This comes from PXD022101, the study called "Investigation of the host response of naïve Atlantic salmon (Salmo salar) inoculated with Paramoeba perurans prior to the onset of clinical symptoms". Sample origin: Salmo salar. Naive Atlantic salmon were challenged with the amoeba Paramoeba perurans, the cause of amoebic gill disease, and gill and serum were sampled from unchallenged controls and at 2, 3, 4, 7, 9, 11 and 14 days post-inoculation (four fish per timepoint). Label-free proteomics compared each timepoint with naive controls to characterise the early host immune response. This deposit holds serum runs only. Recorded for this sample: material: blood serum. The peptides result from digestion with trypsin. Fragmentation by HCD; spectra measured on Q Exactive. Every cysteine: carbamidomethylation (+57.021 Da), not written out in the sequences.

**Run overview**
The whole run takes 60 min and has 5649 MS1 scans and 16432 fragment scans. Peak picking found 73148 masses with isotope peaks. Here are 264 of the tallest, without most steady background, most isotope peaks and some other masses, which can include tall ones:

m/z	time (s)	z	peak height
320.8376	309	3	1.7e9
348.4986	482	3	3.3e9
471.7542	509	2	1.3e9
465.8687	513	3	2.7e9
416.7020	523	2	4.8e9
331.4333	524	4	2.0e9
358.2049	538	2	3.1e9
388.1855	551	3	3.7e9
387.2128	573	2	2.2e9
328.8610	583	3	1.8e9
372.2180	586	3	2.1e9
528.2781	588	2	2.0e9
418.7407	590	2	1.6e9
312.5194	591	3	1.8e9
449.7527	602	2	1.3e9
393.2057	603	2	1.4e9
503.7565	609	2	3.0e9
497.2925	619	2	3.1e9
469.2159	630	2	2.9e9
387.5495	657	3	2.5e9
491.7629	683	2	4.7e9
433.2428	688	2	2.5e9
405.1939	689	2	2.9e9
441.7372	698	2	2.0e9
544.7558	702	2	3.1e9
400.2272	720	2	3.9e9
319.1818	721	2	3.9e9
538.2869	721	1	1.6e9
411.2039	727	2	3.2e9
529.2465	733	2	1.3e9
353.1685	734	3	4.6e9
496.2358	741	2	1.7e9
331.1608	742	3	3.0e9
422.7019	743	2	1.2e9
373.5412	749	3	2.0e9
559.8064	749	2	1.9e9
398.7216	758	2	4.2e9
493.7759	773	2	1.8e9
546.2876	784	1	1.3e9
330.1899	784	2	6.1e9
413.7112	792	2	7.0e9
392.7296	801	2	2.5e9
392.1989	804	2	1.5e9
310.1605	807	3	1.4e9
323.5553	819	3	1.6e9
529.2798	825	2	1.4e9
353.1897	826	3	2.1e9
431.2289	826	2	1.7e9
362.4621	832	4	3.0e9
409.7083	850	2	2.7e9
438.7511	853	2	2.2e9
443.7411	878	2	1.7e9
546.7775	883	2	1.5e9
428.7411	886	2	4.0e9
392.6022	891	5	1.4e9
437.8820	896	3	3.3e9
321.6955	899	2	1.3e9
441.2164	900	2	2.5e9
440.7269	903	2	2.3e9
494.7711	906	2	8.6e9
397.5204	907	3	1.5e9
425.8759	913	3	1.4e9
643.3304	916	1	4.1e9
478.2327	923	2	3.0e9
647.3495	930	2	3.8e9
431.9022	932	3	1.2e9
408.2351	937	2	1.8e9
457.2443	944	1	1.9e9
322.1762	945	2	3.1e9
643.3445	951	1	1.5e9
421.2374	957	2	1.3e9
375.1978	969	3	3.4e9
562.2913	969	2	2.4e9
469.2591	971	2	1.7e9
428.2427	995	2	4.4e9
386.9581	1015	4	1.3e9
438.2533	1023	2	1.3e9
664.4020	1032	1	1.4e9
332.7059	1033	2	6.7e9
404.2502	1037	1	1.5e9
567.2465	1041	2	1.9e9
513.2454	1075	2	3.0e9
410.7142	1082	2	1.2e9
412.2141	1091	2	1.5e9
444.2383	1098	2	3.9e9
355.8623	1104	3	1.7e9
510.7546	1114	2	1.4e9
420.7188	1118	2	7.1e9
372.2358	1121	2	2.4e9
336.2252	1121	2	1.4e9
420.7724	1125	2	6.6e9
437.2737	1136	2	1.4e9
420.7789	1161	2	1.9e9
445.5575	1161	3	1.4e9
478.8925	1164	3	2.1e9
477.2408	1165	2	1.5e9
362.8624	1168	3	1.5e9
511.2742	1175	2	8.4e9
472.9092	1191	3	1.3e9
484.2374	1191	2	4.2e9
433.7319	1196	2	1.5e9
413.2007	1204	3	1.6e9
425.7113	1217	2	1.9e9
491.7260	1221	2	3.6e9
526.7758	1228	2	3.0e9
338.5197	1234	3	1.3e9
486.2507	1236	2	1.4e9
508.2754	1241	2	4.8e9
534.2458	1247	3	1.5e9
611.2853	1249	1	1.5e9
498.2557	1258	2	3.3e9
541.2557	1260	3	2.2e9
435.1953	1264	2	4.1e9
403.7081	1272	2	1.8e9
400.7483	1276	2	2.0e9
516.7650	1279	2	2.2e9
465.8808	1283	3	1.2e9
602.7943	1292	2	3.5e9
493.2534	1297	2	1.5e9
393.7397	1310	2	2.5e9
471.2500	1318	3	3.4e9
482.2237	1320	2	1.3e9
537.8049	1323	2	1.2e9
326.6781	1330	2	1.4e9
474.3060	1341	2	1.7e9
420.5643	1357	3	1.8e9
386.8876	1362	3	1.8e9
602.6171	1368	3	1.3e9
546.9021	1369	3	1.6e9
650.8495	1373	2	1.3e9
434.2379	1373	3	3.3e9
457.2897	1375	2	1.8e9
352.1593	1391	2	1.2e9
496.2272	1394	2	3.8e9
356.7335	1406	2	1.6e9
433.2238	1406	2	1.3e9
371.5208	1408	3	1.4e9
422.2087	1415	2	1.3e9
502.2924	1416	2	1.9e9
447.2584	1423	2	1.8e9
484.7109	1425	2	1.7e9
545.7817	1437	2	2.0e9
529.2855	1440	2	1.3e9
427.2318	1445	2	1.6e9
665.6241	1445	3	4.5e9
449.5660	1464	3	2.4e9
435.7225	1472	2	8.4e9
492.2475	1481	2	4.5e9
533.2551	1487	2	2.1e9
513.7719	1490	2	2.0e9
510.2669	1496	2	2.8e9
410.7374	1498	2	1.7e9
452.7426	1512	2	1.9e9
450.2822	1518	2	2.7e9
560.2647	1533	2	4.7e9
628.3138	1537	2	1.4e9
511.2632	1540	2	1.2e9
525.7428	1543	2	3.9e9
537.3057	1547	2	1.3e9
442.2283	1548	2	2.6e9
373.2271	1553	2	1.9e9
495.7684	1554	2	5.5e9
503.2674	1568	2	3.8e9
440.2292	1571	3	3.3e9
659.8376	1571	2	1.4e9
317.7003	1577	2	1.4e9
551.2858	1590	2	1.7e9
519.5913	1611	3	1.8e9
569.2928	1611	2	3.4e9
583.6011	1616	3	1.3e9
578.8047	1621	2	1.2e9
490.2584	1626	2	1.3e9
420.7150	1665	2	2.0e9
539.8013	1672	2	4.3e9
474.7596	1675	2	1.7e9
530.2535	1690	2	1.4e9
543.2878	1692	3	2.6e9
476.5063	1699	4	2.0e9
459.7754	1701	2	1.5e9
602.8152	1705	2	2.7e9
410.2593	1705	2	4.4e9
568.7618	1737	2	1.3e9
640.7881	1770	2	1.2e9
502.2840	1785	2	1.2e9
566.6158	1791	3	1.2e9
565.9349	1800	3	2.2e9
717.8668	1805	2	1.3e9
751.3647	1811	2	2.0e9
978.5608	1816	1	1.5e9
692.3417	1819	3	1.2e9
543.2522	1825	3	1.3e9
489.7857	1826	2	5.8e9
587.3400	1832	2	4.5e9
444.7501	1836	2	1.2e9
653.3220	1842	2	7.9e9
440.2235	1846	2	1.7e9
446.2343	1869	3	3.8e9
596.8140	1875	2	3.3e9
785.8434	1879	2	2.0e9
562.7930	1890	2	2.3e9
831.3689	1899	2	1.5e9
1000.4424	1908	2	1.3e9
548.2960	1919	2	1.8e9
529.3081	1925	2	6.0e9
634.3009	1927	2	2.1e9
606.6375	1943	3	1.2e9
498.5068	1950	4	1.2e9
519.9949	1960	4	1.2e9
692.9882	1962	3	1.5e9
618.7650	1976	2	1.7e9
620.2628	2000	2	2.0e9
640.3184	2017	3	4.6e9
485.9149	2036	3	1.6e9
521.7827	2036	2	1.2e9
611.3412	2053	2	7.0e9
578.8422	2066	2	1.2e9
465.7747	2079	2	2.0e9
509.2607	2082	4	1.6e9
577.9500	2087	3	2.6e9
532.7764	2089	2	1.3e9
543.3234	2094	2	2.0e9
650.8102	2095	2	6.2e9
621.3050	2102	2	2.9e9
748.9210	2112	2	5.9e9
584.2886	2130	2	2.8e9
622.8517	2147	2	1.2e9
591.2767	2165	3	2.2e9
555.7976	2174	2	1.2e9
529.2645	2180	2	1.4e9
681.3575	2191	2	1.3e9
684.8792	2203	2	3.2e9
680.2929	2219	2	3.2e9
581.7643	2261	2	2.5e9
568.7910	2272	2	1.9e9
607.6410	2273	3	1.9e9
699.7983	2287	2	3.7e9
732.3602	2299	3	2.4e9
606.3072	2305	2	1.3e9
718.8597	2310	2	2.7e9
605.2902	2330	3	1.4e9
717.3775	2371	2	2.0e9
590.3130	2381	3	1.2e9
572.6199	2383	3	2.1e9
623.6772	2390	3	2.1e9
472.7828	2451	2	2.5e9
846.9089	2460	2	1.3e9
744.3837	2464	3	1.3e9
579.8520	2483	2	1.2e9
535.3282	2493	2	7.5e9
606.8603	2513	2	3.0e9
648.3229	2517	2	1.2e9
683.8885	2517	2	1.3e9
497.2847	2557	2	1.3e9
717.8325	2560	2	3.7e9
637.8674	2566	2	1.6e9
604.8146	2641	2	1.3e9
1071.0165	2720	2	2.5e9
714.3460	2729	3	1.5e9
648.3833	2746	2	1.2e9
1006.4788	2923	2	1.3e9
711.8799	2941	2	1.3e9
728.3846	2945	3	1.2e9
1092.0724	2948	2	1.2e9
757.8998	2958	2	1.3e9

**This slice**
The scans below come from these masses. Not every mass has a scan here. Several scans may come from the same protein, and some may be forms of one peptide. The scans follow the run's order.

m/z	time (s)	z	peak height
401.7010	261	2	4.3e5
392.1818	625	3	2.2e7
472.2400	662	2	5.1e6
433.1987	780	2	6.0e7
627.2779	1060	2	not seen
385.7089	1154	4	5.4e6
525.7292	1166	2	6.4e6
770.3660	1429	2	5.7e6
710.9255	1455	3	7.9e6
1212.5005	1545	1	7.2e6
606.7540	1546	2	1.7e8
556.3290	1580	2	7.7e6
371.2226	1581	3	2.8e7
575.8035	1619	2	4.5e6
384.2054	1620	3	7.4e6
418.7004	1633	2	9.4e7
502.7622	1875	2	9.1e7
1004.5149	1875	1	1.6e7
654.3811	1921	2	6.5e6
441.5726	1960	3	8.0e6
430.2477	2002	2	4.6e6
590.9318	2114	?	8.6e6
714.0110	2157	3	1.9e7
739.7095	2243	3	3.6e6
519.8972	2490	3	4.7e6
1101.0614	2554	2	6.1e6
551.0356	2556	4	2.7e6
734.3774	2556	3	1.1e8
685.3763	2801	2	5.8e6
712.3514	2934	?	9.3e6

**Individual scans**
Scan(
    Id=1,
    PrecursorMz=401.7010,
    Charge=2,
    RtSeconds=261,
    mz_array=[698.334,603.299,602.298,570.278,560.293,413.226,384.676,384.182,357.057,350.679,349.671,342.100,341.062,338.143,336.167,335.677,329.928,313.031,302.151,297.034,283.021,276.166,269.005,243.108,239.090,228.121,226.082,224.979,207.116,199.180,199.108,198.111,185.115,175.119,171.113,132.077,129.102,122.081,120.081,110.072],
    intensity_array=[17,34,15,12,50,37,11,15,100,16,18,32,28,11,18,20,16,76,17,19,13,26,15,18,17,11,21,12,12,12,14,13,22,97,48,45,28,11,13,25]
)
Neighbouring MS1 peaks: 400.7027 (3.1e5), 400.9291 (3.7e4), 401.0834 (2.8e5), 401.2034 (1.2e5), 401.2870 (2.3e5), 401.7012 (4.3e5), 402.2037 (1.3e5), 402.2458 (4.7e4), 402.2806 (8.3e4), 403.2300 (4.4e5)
Peaks accounted for: no assignments
Best candidate: none found

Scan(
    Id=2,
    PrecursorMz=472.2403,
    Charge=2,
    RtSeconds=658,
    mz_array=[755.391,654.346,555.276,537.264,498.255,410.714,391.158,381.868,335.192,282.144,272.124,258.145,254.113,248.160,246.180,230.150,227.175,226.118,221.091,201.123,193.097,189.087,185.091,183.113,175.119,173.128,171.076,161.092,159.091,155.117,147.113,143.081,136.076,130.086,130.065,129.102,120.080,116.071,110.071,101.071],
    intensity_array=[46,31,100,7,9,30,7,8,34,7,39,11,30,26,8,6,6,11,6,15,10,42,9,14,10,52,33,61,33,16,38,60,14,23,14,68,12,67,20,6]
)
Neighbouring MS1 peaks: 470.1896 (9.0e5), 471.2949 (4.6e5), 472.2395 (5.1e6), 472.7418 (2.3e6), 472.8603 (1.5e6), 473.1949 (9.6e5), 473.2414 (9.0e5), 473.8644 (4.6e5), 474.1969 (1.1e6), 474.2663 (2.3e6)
Peaks accounted for: 147.11 -> y1+ +K, 248.16 -> y2+ +T, 335.19 -> y3+ +S, 498.26 -> y4+ +Y, 555.28 -> y5+ +G, 654.35 -> y6+ +V, 755.39 -> y7+ +T, 189.09 -> b2+ +ST, 129.10 -> y1-H2O+, 130.09 -> y1-NH3+, 230.15 -> y2-H2O+, 537.26 -> y5-H2O+, 171.08 -> b2-H2O+, 272.12 -> b3-H2O+, 161.09 -> a2+, 173.13 -> int(TV-CO), 183.11 -> int(TV-H2O), 193.10 -> int(GY-CO), 201.12 -> int(TV), 221.09 -> int(GY), 258.15 -> int(TVG), 136.08 -> immonium Y
Best candidate: STTVGYSTK (confident, 99%)
Source protein: Myosin binding protein H-like isoform X1 (LOC100194559, A0ABM3DQ81)

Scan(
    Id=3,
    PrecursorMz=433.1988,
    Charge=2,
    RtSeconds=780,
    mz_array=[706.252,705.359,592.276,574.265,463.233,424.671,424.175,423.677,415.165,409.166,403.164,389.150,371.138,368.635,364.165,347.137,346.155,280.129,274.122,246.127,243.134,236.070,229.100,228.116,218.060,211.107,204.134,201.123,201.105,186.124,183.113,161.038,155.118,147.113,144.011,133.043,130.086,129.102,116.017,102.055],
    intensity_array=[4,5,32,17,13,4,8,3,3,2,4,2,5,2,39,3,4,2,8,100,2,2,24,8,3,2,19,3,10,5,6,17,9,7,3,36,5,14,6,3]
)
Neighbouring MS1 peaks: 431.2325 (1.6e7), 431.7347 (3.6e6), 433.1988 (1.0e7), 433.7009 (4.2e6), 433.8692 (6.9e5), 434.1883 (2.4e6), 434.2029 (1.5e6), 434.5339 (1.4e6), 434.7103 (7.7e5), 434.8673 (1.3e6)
Peaks accounted for: 147.11 -> y1+ +K, 204.13 -> y2+ +G, 364.17 -> y3+ +C, 463.23 -> y4+ +V, 592.28 -> y5+ +E, 705.36 -> y6+ +I, 274.12 -> b2+ +CI, 403.16 -> b3+ +E, 129.10 -> y1-H2O+, 130.09 -> y1-NH3+, 186.12 -> y2-H2O+, 346.16 -> y3-H2O+, 347.14 -> y3-NH3+, 574.27 -> y5-H2O+, 133.04 -> a1+, 246.13 -> a2+, 218.06 -> int(CG), 243.13 -> int(IE), 371.14 -> int(EVC-H2O), 389.15 -> int(EVC), 102.06 -> immonium E
Best candidate: CIEVCGK (confident, 99%)
Source protein: Mannan-binding lectin serine protease 2 (LOC106597909, A0A1S3QWE3)

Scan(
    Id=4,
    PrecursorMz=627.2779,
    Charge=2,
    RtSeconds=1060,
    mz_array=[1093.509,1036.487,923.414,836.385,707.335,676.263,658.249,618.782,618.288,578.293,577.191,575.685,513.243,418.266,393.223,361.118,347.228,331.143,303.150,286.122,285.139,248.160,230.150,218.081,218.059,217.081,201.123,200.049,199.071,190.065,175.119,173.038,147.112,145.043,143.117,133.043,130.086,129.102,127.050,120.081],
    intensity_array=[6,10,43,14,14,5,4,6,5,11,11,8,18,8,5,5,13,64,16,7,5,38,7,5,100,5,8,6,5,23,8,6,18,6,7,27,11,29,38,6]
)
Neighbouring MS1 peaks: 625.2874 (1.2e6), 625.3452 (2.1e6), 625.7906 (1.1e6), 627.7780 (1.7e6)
Peaks accounted for: 147.11 -> y1+ +K, 248.16 -> y2+ +T, 347.23 -> y3+ +V, 418.27 -> y4+ +A, 578.29 -> y5+ +C, 707.34 -> y6+ +E, 836.39 -> y7+ +E, 923.41 -> y8+ +S, 1036.49 -> y9+ +L, 1093.51 -> y10+ +G, 218.06 -> b2+ +CG, 331.14 -> b3+ +L, 676.26 -> b6+ +SEE, 129.10 -> y1-H2O+, 130.09 -> y1-NH3+, 230.15 -> y2-H2O+, 200.05 -> b2-H2O+, 658.25 -> b6-H2O+, 133.04 -> a1+, 190.07 -> a2+, 303.15 -> a3+, 199.07 -> int(SE-H2O), 201.12 -> int(LS), 217.08 -> int(SE), 361.12 -> int(ECA)
Best candidate: CGLSEECAVTK (confident, 99%)
Source protein: Myosin binding protein H-like isoform X1 (LOC100194559, A0ABM3DQ81)

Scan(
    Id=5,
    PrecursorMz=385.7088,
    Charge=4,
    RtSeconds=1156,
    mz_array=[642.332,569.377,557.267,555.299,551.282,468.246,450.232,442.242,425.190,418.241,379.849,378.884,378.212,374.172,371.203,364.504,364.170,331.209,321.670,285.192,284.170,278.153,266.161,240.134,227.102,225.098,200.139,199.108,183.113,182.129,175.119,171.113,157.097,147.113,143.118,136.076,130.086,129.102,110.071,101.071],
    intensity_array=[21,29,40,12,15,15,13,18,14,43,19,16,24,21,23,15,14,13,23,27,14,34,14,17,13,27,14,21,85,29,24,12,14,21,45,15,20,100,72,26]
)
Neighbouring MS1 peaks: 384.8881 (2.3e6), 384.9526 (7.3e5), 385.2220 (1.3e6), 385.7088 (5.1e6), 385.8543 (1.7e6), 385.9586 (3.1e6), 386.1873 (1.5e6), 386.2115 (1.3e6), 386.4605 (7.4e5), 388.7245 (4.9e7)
Peaks accounted for: 147.11 -> y1+ +K, 284.17 -> y2+ +H, 371.20 -> y3+ +S, 442.24 -> y4+ +A, 557.27 -> y5+ +D, 129.10 -> y1-H2O+, 130.09 -> y1-NH3+, 266.16 -> y2-H2O+, 468.25 -> b4-NH3+, 101.07 -> a1+, 110.07 -> immonium H
Best candidate: QDKLTLQGVDASHK (probable, 90%)
Source protein: Lysozyme g (lysG, A6PZ97)

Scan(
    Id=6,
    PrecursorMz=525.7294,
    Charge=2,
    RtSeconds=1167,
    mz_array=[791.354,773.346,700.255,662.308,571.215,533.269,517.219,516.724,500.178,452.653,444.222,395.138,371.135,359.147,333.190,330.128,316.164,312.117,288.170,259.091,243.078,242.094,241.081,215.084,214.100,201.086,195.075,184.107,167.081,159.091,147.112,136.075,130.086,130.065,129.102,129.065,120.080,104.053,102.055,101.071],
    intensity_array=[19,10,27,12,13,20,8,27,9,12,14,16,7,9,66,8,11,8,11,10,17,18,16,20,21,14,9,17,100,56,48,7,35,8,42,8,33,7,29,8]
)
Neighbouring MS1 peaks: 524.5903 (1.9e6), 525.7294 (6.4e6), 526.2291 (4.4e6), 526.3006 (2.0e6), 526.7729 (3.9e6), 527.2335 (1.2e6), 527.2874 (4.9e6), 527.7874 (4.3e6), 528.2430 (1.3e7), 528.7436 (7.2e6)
Peaks accounted for: 147.11 -> y1+ +K, 333.19 -> y2+ +W, 533.27 -> y4+ +AE, 662.31 -> y5+ +E, 791.35 -> y6+ +E, 129.10 -> y1-H2O+, 130.09 -> y1-NH3+, 316.16 -> y2-NH3+, 444.22 -> y3-H2O+, 773.35 -> y6-H2O+, 242.09 -> b2-H2O+, 243.08 -> b2-NH3+, 371.14 -> b3-H2O+, 500.18 -> b4-H2O+, 571.22 -> b5-H2O+, 700.26 -> b6-H2O+, 101.07 -> a1+, 516.72 -> parent-H2O++, 517.22 -> parent-NH3++, 201.09 -> int(EA), 241.08 -> int(EE-H2O), 259.09 -> int(EE), 312.12 -> int(EEA-H2O), 330.13 -> int(EEA), 102.06 -> immonium E, 104.05 -> immonium M, 159.09 -> immonium W
Best candidate: QMEEAEWK (confident, 99%)
Source protein: H-2 class II histocompatibility antigen gamma chain (HG2A, B5X6G6)

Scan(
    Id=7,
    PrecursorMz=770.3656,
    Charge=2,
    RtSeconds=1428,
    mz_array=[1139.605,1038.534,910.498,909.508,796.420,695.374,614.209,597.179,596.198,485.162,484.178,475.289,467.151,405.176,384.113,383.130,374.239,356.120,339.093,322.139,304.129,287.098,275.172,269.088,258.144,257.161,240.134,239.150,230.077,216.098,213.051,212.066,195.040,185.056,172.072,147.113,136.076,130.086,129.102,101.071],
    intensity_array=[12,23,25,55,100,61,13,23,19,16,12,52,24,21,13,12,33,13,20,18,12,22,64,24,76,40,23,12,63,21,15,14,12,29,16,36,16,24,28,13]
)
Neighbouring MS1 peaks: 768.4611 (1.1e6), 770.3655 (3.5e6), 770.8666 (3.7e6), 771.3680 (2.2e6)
Peaks accounted for: 147.11 -> y1+ +K, 275.17 -> y2+ +Q, 374.24 -> y3+ +V, 475.29 -> y4+ +T, 695.37 -> y6+ +GY, 796.42 -> y7+ +T, 909.51 -> y8+ +I, 1038.53 -> y9+ +E, 1139.61 -> y10+ +T, 230.08 -> b2+ +DN, 287.10 -> b3+ +G, 129.10 -> y1-H2O+, 130.09 -> y1-NH3+, 257.16 -> y2-H2O+, 258.14 -> y2-NH3+, 212.07 -> b2-H2O+, 213.05 -> b2-NH3+, 269.09 -> b3-H2O+, 383.13 -> b4-H2O+, 384.11 -> b4-NH3+, 484.18 -> b5-H2O+, 485.16 -> b5-NH3+, 614.21 -> b6-NH3+, 172.07 -> int(NG), 216.10 -> int(NT), 304.13 -> int(TGY-H2O), 322.14 -> int(TGY), 101.07 -> immonium Q, 136.08 -> immonium Y
Best candidate: DNGNTEITGYTVQK (confident, 99%)
Source protein: Myosin binding protein H-like isoform X1 (LOC100194559, A0ABM3DQ81)

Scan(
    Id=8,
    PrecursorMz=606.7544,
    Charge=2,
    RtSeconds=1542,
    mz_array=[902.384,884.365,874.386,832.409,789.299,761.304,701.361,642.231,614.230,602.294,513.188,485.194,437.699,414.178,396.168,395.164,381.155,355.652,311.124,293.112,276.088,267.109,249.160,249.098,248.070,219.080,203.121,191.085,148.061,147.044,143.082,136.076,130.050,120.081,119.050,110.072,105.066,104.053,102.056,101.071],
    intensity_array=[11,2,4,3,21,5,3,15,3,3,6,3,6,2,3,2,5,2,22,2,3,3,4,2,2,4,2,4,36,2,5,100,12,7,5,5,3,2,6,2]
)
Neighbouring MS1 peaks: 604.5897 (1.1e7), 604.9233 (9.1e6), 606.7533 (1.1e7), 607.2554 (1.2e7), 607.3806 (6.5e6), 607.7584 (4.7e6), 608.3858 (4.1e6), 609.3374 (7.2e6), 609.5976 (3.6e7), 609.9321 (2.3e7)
Peaks accounted for: 148.06 -> y1+ +E, 311.12 -> y2+ +Y, 248.07 -> b2+ +SC, 513.19 -> b4+ +QH, 642.23 -> b5+ +E, 789.30 -> b6+ +F, 902.38 -> b7+ +L, 130.05 -> y1-H2O+, 293.11 -> y2-H2O+, 884.37 -> b7-H2O+, 485.19 -> a4+, 761.30 -> a6+, 874.39 -> a7+, 249.10 -> int(HE-H2O), 267.11 -> int(HE), 396.17 -> int(HEF-H2O), 414.18 -> int(HEF), 101.07 -> immonium Q, 102.06 -> immonium E, 110.07 -> immonium H, 120.08 -> immonium F, 136.08 -> immonium Y
Best candidate: SCQHEFLYE (confident, 99%)
Source protein: Nucleoside diphosphate kinase (nme1, B5DGC6)

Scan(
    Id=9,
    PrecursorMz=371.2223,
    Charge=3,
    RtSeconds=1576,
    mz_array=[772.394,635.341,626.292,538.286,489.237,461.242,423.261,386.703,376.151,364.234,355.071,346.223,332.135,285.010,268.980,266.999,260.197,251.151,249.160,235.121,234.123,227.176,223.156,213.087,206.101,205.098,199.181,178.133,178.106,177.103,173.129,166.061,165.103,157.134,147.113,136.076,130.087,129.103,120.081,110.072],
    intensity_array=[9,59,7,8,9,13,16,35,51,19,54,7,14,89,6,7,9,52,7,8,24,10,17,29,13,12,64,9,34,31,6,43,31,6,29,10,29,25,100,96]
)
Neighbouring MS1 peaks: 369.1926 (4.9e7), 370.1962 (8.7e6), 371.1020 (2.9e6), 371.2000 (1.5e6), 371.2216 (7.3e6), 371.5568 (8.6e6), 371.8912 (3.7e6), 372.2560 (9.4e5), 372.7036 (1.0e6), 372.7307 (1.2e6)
Peaks accounted for: 147.11 -> y1+ +K, 260.20 -> y2+ +I, 423.26 -> y3+ +Y, 538.29 -> y4+ +D, 635.34 -> y5+ +P, 772.39 -> y6+ +H, 386.70 -> y6++, 227.18 -> b2+ +II, 129.10 -> y1-H2O+, 130.09 -> y1-NH3+, 199.18 -> a2+, 364.23 -> int(IIH), 376.15 -> int(PDY), 489.24 -> int(PDYI), 110.07 -> immonium H, 136.08 -> immonium Y
Best candidate: IIIHPDYIK (confident, 99%)
Source protein: Mannan-binding lectin serine protease 2 (LOC106597909, A0A1S3QWE3)

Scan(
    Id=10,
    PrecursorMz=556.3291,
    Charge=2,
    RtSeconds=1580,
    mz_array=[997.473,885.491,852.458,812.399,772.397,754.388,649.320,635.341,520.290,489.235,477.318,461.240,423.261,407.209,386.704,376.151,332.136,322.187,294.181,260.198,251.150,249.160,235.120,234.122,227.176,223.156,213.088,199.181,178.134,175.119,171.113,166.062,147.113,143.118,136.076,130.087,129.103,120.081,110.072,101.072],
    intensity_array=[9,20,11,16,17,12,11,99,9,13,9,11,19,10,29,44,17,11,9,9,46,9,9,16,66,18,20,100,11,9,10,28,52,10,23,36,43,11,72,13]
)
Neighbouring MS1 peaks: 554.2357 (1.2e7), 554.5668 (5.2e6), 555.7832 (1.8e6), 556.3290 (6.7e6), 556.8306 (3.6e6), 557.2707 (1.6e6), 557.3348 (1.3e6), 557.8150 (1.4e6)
The same neutral mass as scan 9, at another charge and at about the same time. Shared peaks include that scan's b2+, y1+, y2+, y3+, y5+, y6+ and y6++.
Peaks accounted for: 147.11 -> y1+ +K, 260.20 -> y2+ +I, 423.26 -> y3+ +Y, 635.34 -> y5+ +PD, 772.40 -> y6+ +H, 386.70 -> y6++, 885.49 -> y7+ +I, 227.18 -> b2+ +II, 477.32 -> b4+ +IH, 852.46 -> b7+ +PDY, 129.10 -> y1-H2O+, 130.09 -> y1-NH3+, 754.39 -> y6-H2O+, 199.18 -> a2+, 213.09 -> int(PD), 223.16 -> int(IH-CO), 235.12 -> int(HP), 251.15 -> int(IH), 376.15 -> int(PDY), 489.24 -> int(PDYI), 110.07 -> immonium H, 136.08 -> immonium Y
Best candidate: IIIHPDYIK (confident, 99%)
Source protein: Mannan-binding lectin serine protease 2 (LOC106597909, A0A1S3QWE3)
Likely also present: LGQYEIMTR (2+), giving 171.11 -> b2+, 175.12 -> y1+, 407.21 -> y3+, 520.29 -> y4+, 812.40 -> y6+, 997.47 -> y8+

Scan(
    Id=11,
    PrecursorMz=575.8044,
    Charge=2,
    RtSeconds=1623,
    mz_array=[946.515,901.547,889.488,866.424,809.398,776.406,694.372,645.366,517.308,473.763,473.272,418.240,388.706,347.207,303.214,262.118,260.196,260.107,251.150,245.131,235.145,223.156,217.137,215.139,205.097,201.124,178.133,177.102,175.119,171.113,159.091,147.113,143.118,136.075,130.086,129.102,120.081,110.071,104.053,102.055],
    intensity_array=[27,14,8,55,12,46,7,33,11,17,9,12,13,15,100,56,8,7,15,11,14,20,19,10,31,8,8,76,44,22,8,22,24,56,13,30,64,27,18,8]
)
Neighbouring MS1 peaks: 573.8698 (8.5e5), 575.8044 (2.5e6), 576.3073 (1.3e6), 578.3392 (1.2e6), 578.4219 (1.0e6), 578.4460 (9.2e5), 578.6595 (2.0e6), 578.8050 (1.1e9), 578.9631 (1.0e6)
Peaks accounted for: 175.12 -> y1+ +R, 303.21 -> y2+ +K, 418.24 -> y3+ +D, 517.31 -> y4+ +V, 645.37 -> y5+ +Q, 776.41 -> y6+ +M, 388.71 -> y6++, 889.49 -> y7+ +L, 946.52 -> y8+ +G, 473.76 -> y8++, 205.10 -> b2+ +GF, 262.12 -> b3+ +G, 177.10 -> a2+, 143.12 -> int(GL-CO), 171.11 -> int(GL), 217.14 -> int(LM-CO), 245.13 -> int(LM), 260.11 -> int(MQ), 104.05 -> immonium M, 120.08 -> immonium F
Best candidate: GFGLMQVDKR (confident, 99%)
Source protein: Lysozyme g (lysG, A6PZ97)

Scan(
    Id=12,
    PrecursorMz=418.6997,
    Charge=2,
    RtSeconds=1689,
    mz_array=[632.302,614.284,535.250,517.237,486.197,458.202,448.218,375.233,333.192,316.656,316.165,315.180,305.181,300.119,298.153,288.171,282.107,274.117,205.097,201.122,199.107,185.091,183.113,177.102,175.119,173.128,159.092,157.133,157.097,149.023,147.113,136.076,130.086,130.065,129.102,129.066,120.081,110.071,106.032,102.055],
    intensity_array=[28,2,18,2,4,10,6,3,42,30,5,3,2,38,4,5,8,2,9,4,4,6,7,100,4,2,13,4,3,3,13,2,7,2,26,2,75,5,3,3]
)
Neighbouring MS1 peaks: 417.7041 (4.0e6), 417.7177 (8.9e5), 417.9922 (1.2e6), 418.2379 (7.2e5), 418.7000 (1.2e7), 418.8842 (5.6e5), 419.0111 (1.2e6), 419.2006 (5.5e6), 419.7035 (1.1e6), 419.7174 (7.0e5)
Peaks accounted for: no assignments
Best candidate: unidentified

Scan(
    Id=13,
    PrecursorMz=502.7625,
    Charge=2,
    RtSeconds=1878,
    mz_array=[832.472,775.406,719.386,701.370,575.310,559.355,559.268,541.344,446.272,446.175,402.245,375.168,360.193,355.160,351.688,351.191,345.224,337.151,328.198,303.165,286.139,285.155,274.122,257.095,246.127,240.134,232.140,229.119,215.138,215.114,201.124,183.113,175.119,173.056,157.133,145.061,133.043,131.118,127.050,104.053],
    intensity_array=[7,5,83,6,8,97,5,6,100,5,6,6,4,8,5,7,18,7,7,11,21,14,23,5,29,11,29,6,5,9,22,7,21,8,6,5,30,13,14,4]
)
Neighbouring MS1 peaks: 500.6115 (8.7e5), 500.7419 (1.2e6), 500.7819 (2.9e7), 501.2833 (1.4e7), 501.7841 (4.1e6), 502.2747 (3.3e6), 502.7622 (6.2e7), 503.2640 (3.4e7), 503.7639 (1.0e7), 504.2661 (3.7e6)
Peaks accounted for: 175.12 -> y1+ +R, 232.14 -> y2+ +G, 345.22 -> y3+ +L, 446.27 -> y4+ +T, 559.36 -> y5+ +I, 719.39 -> y6+ +C, 360.19 -> y6++, 832.47 -> y7+ +L, 173.06 -> b2+ +GD, 286.14 -> b3+ +L, 215.11 -> y2-NH3+, 328.20 -> y3-NH3+, 541.34 -> y5-H2O+, 701.37 -> y6-H2O+, 351.19 -> y6-H2O++, 145.06 -> a2+, 201.12 -> int(DL-CO), 215.14 -> int(IT), 229.12 -> int(DL), 246.13 -> int(LC-CO), 274.12 -> int(LC), 375.17 -> int(CIT), 133.04 -> immonium C(cam)
Best candidate: GDLCITLGR (confident, 99%)
Source protein: Nucleoside diphosphate kinase (nme1, B5DGC6)

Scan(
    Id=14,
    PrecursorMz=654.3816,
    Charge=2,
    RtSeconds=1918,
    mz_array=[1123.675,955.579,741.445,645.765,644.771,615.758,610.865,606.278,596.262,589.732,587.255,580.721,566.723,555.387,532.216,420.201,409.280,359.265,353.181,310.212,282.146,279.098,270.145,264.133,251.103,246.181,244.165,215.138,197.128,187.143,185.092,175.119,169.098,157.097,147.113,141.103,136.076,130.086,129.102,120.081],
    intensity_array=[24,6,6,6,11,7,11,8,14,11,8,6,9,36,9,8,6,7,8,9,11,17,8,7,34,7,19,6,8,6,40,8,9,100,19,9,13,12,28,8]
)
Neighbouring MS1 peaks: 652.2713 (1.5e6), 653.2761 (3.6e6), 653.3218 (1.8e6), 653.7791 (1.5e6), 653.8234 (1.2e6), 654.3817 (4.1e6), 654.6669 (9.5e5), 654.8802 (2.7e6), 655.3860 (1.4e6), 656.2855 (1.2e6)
Peaks accounted for: 147.11 -> y1+ +K, 246.18 -> y2+ +V, 359.27 -> y3+ +L, 555.39 -> y5+ +PV, 741.45 -> y7+ +AD, 955.58 -> y9+ +TI, 1123.68 -> y11+ +PA, 610.87 -> y12++ +P, 185.09 -> b2+ +SP, 282.15 -> b3+ +P, 353.18 -> b4+ +A, 129.10 -> y1-H2O+, 130.09 -> y1-NH3+, 264.13 -> b3-H2O+, 157.10 -> a2+, 141.10 -> int(PA-CO), 169.10 -> int(PA), 187.14 -> int(TI-CO), 197.13 -> int(PV), 215.14 -> int(TI), 270.15 -> int(PAT), 310.21 -> int(PVL), 409.28 -> int(PVLV)
Best candidate: SPPATIADPVLVK (confident, 99%)
Source protein: Myosin binding protein H-like isoform X1 (LOC100194559, A0ABM3DQ81)

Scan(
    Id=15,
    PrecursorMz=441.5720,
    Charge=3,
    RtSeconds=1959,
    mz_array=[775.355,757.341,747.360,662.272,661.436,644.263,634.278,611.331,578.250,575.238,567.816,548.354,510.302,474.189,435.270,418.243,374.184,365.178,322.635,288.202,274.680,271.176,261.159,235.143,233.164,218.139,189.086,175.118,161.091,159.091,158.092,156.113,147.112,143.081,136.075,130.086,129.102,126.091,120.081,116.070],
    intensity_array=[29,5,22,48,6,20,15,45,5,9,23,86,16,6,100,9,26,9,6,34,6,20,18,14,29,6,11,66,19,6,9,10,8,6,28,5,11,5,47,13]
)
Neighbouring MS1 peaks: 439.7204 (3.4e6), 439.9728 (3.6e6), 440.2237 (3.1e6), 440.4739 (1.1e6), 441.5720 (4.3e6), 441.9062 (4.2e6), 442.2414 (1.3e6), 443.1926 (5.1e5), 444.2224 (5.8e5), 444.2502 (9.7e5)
Peaks accounted for: 175.12 -> y1+ +R, 288.20 -> y2+ +I, 435.27 -> y3+ +F, 218.14 -> y3++, 548.35 -> y4+ +L, 274.68 -> y4++, 661.44 -> y5+ +I, 510.30 -> y8++ +RDS, 567.82 -> y9++ +D, 611.33 -> y10++ +S, 189.09 -> b2+ +TS, 575.24 -> b5+ +DRD, 662.27 -> b6+ +S, 775.36 -> b7+ +I, 158.09 -> y1-NH3+, 271.18 -> y2-NH3+, 418.24 -> y3-NH3+, 644.26 -> b6-H2O+, 322.64 -> b6-H2O++, 757.34 -> b7-H2O+, 161.09 -> a2+, 634.28 -> a6+, 747.36 -> a7+, 233.16 -> int(LF-CO), 261.16 -> int(LF), 474.19 -> int(SDRD), 120.08 -> immonium F
Best candidate: TSDRDSILFIR (confident, 99%)
Source protein: Myosin binding protein H-like isoform X1 (LOC100194559, A0ABM3DQ81)

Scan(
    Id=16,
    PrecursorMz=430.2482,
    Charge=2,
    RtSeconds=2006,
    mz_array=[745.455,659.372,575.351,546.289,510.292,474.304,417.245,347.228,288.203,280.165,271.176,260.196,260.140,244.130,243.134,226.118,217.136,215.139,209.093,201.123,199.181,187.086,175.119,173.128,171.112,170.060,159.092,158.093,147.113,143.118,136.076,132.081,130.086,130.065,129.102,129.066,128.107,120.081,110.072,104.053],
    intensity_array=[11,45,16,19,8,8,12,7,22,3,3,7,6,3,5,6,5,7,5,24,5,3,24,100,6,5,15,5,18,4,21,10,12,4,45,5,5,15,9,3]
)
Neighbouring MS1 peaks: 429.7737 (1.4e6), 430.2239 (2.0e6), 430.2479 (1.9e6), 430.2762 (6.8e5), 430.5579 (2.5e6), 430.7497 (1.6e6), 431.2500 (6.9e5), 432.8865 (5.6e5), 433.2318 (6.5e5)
Peaks accounted for: 175.12 -> y1+ +R, 288.20 -> y2+ +L, 417.25 -> y3+ +E, 546.29 -> y4+ +E, 659.37 -> y5+ +L, 201.12 -> b2+ +SL, 158.09 -> y1-NH3+, 271.18 -> y2-NH3+, 173.13 -> a2+, 215.14 -> int(LE-CO), 243.13 -> int(LE)
Best candidate: SLLEELR (unlikely, 35%) or SIIEELR (unlikely, 30%) or SLLEEIR (unlikely, 30%)
Source protein: Bifunctional epoxide hydrolase 2 isoform X1 (LOC106604359, A0ABM3E855)

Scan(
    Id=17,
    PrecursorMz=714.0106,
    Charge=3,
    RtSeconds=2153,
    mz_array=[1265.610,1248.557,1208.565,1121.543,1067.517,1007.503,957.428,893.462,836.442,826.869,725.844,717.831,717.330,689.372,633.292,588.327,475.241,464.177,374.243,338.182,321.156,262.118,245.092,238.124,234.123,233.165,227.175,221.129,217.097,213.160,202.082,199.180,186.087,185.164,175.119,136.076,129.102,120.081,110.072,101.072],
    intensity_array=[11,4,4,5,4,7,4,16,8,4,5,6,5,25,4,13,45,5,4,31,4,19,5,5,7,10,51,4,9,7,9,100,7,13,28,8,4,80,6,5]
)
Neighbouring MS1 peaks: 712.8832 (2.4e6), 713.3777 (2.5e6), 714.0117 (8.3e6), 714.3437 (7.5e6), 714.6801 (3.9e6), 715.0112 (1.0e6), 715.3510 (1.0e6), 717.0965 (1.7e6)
Peaks accounted for: 175.12 -> y1+ +R, 338.18 -> y2+ +Y, 475.24 -> y3+ +H, 238.12 -> y3++, 588.33 -> y4+ +I, 689.37 -> y5+ +T, 836.44 -> y6+ +F, 893.46 -> y7+ +G, 1007.50 -> y8+ +N, 1121.54 -> y9+ +N, 1265.61 -> y11+ +GS, 725.84 -> y13++ +GQ, 826.87 -> y15++ +SD, 957.43 -> y17++ +FN, 227.18 -> b2+ +IL, 374.24 -> b3+ +F, 321.16 -> y2-NH3+, 717.33 -> y13-NH3++, 199.18 -> a2+, 186.09 -> int(GQ), 202.08 -> int(NS), 234.12 -> int(FN-CO), 262.12 -> int(FN), 464.18 -> int(FNSD), 101.07 -> immonium Q, 110.07 -> immonium H, 120.08 -> immonium F, 136.08 -> immonium Y, 717.83 -> y13-NH3++ M+1
Best candidate: ILFNSDGQGSNNGFTIHYR (confident, 99%)
Source protein: Mannan-binding lectin serine protease 2 (LOC106597909, A0A1S3QWE3)

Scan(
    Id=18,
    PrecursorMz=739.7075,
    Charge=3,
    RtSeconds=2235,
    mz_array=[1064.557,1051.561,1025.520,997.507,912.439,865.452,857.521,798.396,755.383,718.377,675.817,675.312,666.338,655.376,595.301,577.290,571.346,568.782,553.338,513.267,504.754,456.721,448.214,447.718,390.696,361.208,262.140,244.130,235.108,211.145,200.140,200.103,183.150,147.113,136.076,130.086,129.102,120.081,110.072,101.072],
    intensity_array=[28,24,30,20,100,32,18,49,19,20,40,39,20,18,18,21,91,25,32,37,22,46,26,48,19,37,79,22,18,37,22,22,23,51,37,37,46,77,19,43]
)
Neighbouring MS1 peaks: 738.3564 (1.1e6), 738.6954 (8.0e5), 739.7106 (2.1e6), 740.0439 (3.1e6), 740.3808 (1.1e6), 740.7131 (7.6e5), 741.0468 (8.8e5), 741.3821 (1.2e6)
Peaks accounted for: 147.11 -> y1+ +K, 262.14 -> y2+ +D, 361.21 -> y3+ +V, 571.35 -> y5+ +PL, 718.38 -> y6+ +M[Oxidation], 865.45 -> y7+ +F, 1064.56 -> y9+ +AQ, 798.40 -> b7+, 912.44 -> b8+ +N, 456.72 -> b8++, 1025.52 -> b9+ +L, 513.27 -> b9++, 577.29 -> b10++ +Q, 129.10 -> y1-H2O+, 130.09 -> y1-NH3+, 244.13 -> y2-H2O+, 553.34 -> y5-H2O+, 595.30 -> b5-NH3+, 666.34 -> b6-NH3+, 390.70 -> b7-H2O++, 447.72 -> b8-H2O++, 448.21 -> b8-NH3++, 504.75 -> b9-NH3++, 568.78 -> b10-NH3++, 101.07 -> a1+, 200.14 -> a2+, 183.15 -> int(PL-CO), 200.10 -> int(QA), 211.15 -> int(PL), 120.08 -> immonium F
Best candidate: QVRPMADNLQAQFM[Oxidation]PLVDK (confident, 99%)
Source protein: Type-4 ice-structuring protein LS-12 (AFP4, B9EPP5)

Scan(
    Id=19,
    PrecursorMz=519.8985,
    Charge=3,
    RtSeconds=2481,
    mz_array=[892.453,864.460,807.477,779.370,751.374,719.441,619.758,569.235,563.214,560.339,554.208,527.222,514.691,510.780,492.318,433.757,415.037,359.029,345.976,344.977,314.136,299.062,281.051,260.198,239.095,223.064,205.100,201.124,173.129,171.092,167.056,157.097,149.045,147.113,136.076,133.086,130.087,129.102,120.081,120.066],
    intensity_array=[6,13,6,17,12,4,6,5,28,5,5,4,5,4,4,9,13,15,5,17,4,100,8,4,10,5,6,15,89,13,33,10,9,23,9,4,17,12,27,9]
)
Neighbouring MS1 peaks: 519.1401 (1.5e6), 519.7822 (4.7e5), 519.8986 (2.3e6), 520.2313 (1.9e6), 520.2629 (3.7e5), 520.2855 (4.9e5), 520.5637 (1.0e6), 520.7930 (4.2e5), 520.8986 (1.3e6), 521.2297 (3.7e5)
Peaks accounted for: no assignments
Best candidate: unknown

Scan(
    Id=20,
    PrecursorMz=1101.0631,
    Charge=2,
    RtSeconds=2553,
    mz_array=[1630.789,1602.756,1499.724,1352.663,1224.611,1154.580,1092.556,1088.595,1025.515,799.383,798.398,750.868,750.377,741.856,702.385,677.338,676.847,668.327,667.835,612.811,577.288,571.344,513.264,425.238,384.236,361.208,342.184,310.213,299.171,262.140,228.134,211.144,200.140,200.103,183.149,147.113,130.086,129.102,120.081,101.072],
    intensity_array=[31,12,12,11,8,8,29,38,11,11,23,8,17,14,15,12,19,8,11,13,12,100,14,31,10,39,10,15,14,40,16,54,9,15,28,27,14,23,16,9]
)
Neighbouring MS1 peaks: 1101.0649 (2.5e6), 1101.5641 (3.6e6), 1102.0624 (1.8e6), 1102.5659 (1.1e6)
Relative to scan 18, the neutral mass is about 15.99 Da lighter. The peaks in common include scan 18's b7+, b9+, b9++, b10++, y1+, y2+, y3+ and y5+. Moved by the same mass: that scan's y6+ to 702.39.
Peaks accounted for: 147.11 -> y1+ +K, 262.14 -> y2+ +D, 361.21 -> y3+ +V, 571.34 -> y5+ +PL, 702.39 -> y6+ +M, 228.13 -> b2+ +QV, 384.24 -> b3+ +R, 798.40 -> b7+, 1025.52 -> b9+ +NL, 513.26 -> b9++, 577.29 -> b10++ +Q, 1224.61 -> b11+ +A, 612.81 -> b11++, 1352.66 -> b12+ +Q, 676.85 -> b12++, 1499.72 -> b13+ +F, 750.38 -> b13++, 1630.79 -> b14+ +M, 129.10 -> y1-H2O+, 130.09 -> y1-NH3+, 750.87 -> y13-H2O++, 667.84 -> b12-H2O++, 668.33 -> b12-NH3++, 741.86 -> b13-NH3++, 101.07 -> a1+, 200.14 -> a2+, 1092.56 -> parent-NH3++, 183.15 -> int(PL-CO), 200.10 -> int(QA), 211.14 -> int(PL), 310.21 -> int(PLV), 342.18 -> int(MPL), 425.24 -> int(PLVD), 120.08 -> immonium F
Best candidate: QVRPMADNLQAQFMPLVDK (confident, 99%)
Source protein: Type-4 ice-structuring protein LS-12 (AFP4, B9EPP5)

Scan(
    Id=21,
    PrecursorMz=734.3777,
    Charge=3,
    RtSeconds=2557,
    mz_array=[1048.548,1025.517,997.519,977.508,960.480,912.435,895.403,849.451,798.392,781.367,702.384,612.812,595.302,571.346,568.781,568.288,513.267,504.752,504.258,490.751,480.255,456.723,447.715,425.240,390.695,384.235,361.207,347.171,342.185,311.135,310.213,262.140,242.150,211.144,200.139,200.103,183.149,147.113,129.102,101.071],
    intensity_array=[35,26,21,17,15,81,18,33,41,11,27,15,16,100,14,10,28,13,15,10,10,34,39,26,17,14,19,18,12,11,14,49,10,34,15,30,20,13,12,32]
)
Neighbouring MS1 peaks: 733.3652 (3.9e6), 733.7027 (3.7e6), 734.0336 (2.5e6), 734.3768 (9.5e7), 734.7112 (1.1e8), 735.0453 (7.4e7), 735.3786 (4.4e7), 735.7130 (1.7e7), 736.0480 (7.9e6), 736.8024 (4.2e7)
Same neutral mass as scan 20, in a different charge state and at about the same time. The peaks in common include scan 20's b9+, b9++, b11++, y1+, y2+, y3+, y5+ and y6+.
Peaks accounted for: 147.11 -> y1+ +K, 262.14 -> y2+ +D, 361.21 -> y3+ +V, 571.35 -> y5+ +PL, 702.38 -> y6+ +M, 849.45 -> y7+ +F, 977.51 -> y8+ +Q, 1048.55 -> y9+ +A, 384.24 -> b3+ +QVR, 342.19 -> b6++ +PMA, 798.39 -> b7+ +D, 912.44 -> b8+ +N, 456.72 -> b8++, 1025.52 -> b9+ +L, 513.27 -> b9++, 612.81 -> b11++ +QA, 129.10 -> y1-H2O+, 960.48 -> y8-NH3+, 480.26 -> y8-H2O++, 595.30 -> b5-NH3+, 781.37 -> b7-NH3+, 390.70 -> b7-H2O++, 895.40 -> b8-NH3+, 447.72 -> b8-H2O++, 504.26 -> b9-H2O++, 504.75 -> b9-NH3++, 568.29 -> b10-H2O++, 568.78 -> b10-NH3++, 101.07 -> a1+, 200.14 -> a2+, 997.52 -> a9+, 183.15 -> int(PL-CO), 200.10 -> int(QA), 211.14 -> int(PL), 242.15 -> int(LQ), 310.21 -> int(PLV), 347.17 -> int(AQF), 425.24 -> int(PLVD)
Best candidate: QVRPMADNLQAQFMPLVDK (confident, 99%)
Source protein: Type-4 ice-structuring protein LS-12 (AFP4, B9EPP5)

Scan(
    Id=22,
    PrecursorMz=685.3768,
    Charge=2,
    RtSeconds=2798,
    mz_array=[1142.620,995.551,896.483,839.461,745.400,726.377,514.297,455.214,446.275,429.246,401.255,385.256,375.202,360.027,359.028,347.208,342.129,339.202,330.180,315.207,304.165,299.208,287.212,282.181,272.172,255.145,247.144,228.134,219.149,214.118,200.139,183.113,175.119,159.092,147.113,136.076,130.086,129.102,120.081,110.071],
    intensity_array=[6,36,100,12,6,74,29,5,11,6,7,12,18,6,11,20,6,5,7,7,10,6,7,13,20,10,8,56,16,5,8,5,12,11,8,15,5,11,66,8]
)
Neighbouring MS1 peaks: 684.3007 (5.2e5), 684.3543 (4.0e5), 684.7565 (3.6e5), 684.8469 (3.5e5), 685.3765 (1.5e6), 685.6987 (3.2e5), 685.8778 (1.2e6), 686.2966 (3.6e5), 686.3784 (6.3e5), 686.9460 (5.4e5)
Peaks accounted for: 175.12 -> y1+ +R, 272.17 -> y2+ +P, 385.26 -> y3+ +I, 514.30 -> y4+ +E, 726.38 -> y6+ +PD, 839.46 -> y7+ +L, 896.48 -> y8+ +G, 995.55 -> y9+ +V, 1142.62 -> y10+ +F, 228.13 -> b3+ +GGL, 375.20 -> b4+ +F, 255.15 -> y2-NH3+, 200.14 -> a3+, 347.21 -> a4+, 219.15 -> int(FV-CO), 247.14 -> int(FV), 304.17 -> int(FVG), 342.13 -> int(PDE), 455.21 -> int(LPDE), 120.08 -> immonium F
Best candidate: GGLFVGLPDEIPR (confident, 99%)
Source protein: Bifunctional epoxide hydrolase 2 isoform X1 (LOC106604359, A0ABM3E855)

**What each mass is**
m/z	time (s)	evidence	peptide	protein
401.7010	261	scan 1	unknown	-
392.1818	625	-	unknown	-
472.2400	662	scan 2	STTVGYSTK	Myosin binding protein H-like isoform X1 (A0ABM3DQ81)
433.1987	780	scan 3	CIEVCGK	Mannan-binding lectin serine protease 2 (A0A1S3QWE3)
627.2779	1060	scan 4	CGLSEECAVTK	Myosin binding protein H-like isoform X1 (A0ABM3DQ81)
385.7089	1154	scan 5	QDKLTLQGVDASHK	lysG
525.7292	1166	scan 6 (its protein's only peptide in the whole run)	QMEEAEWK	HG2A (rests on one peptide)
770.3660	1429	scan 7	DNGNTEITGYTVQK	Myosin binding protein H-like isoform X1 (A0ABM3DQ81)
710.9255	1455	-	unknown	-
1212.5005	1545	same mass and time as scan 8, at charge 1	SCQHEFLYE	nme1
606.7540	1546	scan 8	SCQHEFLYE	nme1
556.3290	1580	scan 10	IIIHPDYIK	Mannan-binding lectin serine protease 2 (A0A1S3QWE3)
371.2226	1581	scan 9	IIIHPDYIK	Mannan-binding lectin serine protease 2 (A0A1S3QWE3)
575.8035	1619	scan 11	GFGLMQVDKR	lysG
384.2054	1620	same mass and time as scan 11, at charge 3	GFGLMQVDKR	lysG
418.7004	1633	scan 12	unknown	-
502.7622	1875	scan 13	GDLCITLGR	nme1
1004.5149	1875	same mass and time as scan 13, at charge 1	GDLCITLGR	nme1
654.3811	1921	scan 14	SPPATIADPVLVK	Myosin binding protein H-like isoform X1 (A0ABM3DQ81)
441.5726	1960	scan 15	TSDRDSILFIR	Myosin binding protein H-like isoform X1 (A0ABM3DQ81)
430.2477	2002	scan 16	SLLEELR (I or L uncertain)	Bifunctional epoxide hydrolase 2 isoform X1 (A0ABM3E855)
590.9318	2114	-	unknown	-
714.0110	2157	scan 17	ILFNSDGQGSNNGFTIHYR	Mannan-binding lectin serine protease 2 (A0A1S3QWE3)
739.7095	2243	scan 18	QVRPMADNLQAQFM[Oxidation]PLVDK	AFP4
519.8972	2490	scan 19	unknown	-
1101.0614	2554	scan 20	QVRPMADNLQAQFMPLVDK	AFP4
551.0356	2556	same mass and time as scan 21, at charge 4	QVRPMADNLQAQFMPLVDK	AFP4
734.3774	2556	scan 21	QVRPMADNLQAQFMPLVDK	AFP4
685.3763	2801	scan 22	GGLFVGLPDEIPR	Bifunctional epoxide hydrolase 2 isoform X1 (A0ABM3E855)
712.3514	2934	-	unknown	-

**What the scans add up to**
- Scans 2, 4, 7, 14 and 15: 5 peptides of Myosin binding protein H-like isoform X1 (LOC100194559, A0ABM3DQ81). These scans cover residues 195-207, 265-275, 333-346, 387-397 and 433-441 of its 529 residues.
- Scans 3, 9, 10 and 17: 3 peptides of Mannan-binding lectin serine protease 2 (LOC106597909, A0A1S3QWE3). These scans cover residues 268-286, 416-422 and 508-516 of its 696 residues.
- Scans 5 and 11: 2 peptides of Lysozyme g (lysG, A6PZ97). These scans cover residues 38-51 and 105-114 of its 200 residues.
- Scans 8 and 13: 2 peptides of Nucleoside diphosphate kinase (nme1, B5DGC6). These scans cover residues 106-114 and 144-152 of its 152 residues.
- Scans 16 and 22: 2 peptides of Bifunctional epoxide hydrolase 2 isoform X1 (LOC106604359, A0ABM3E855). These scans cover residues 89-95 and 428-440 of its 559 residues.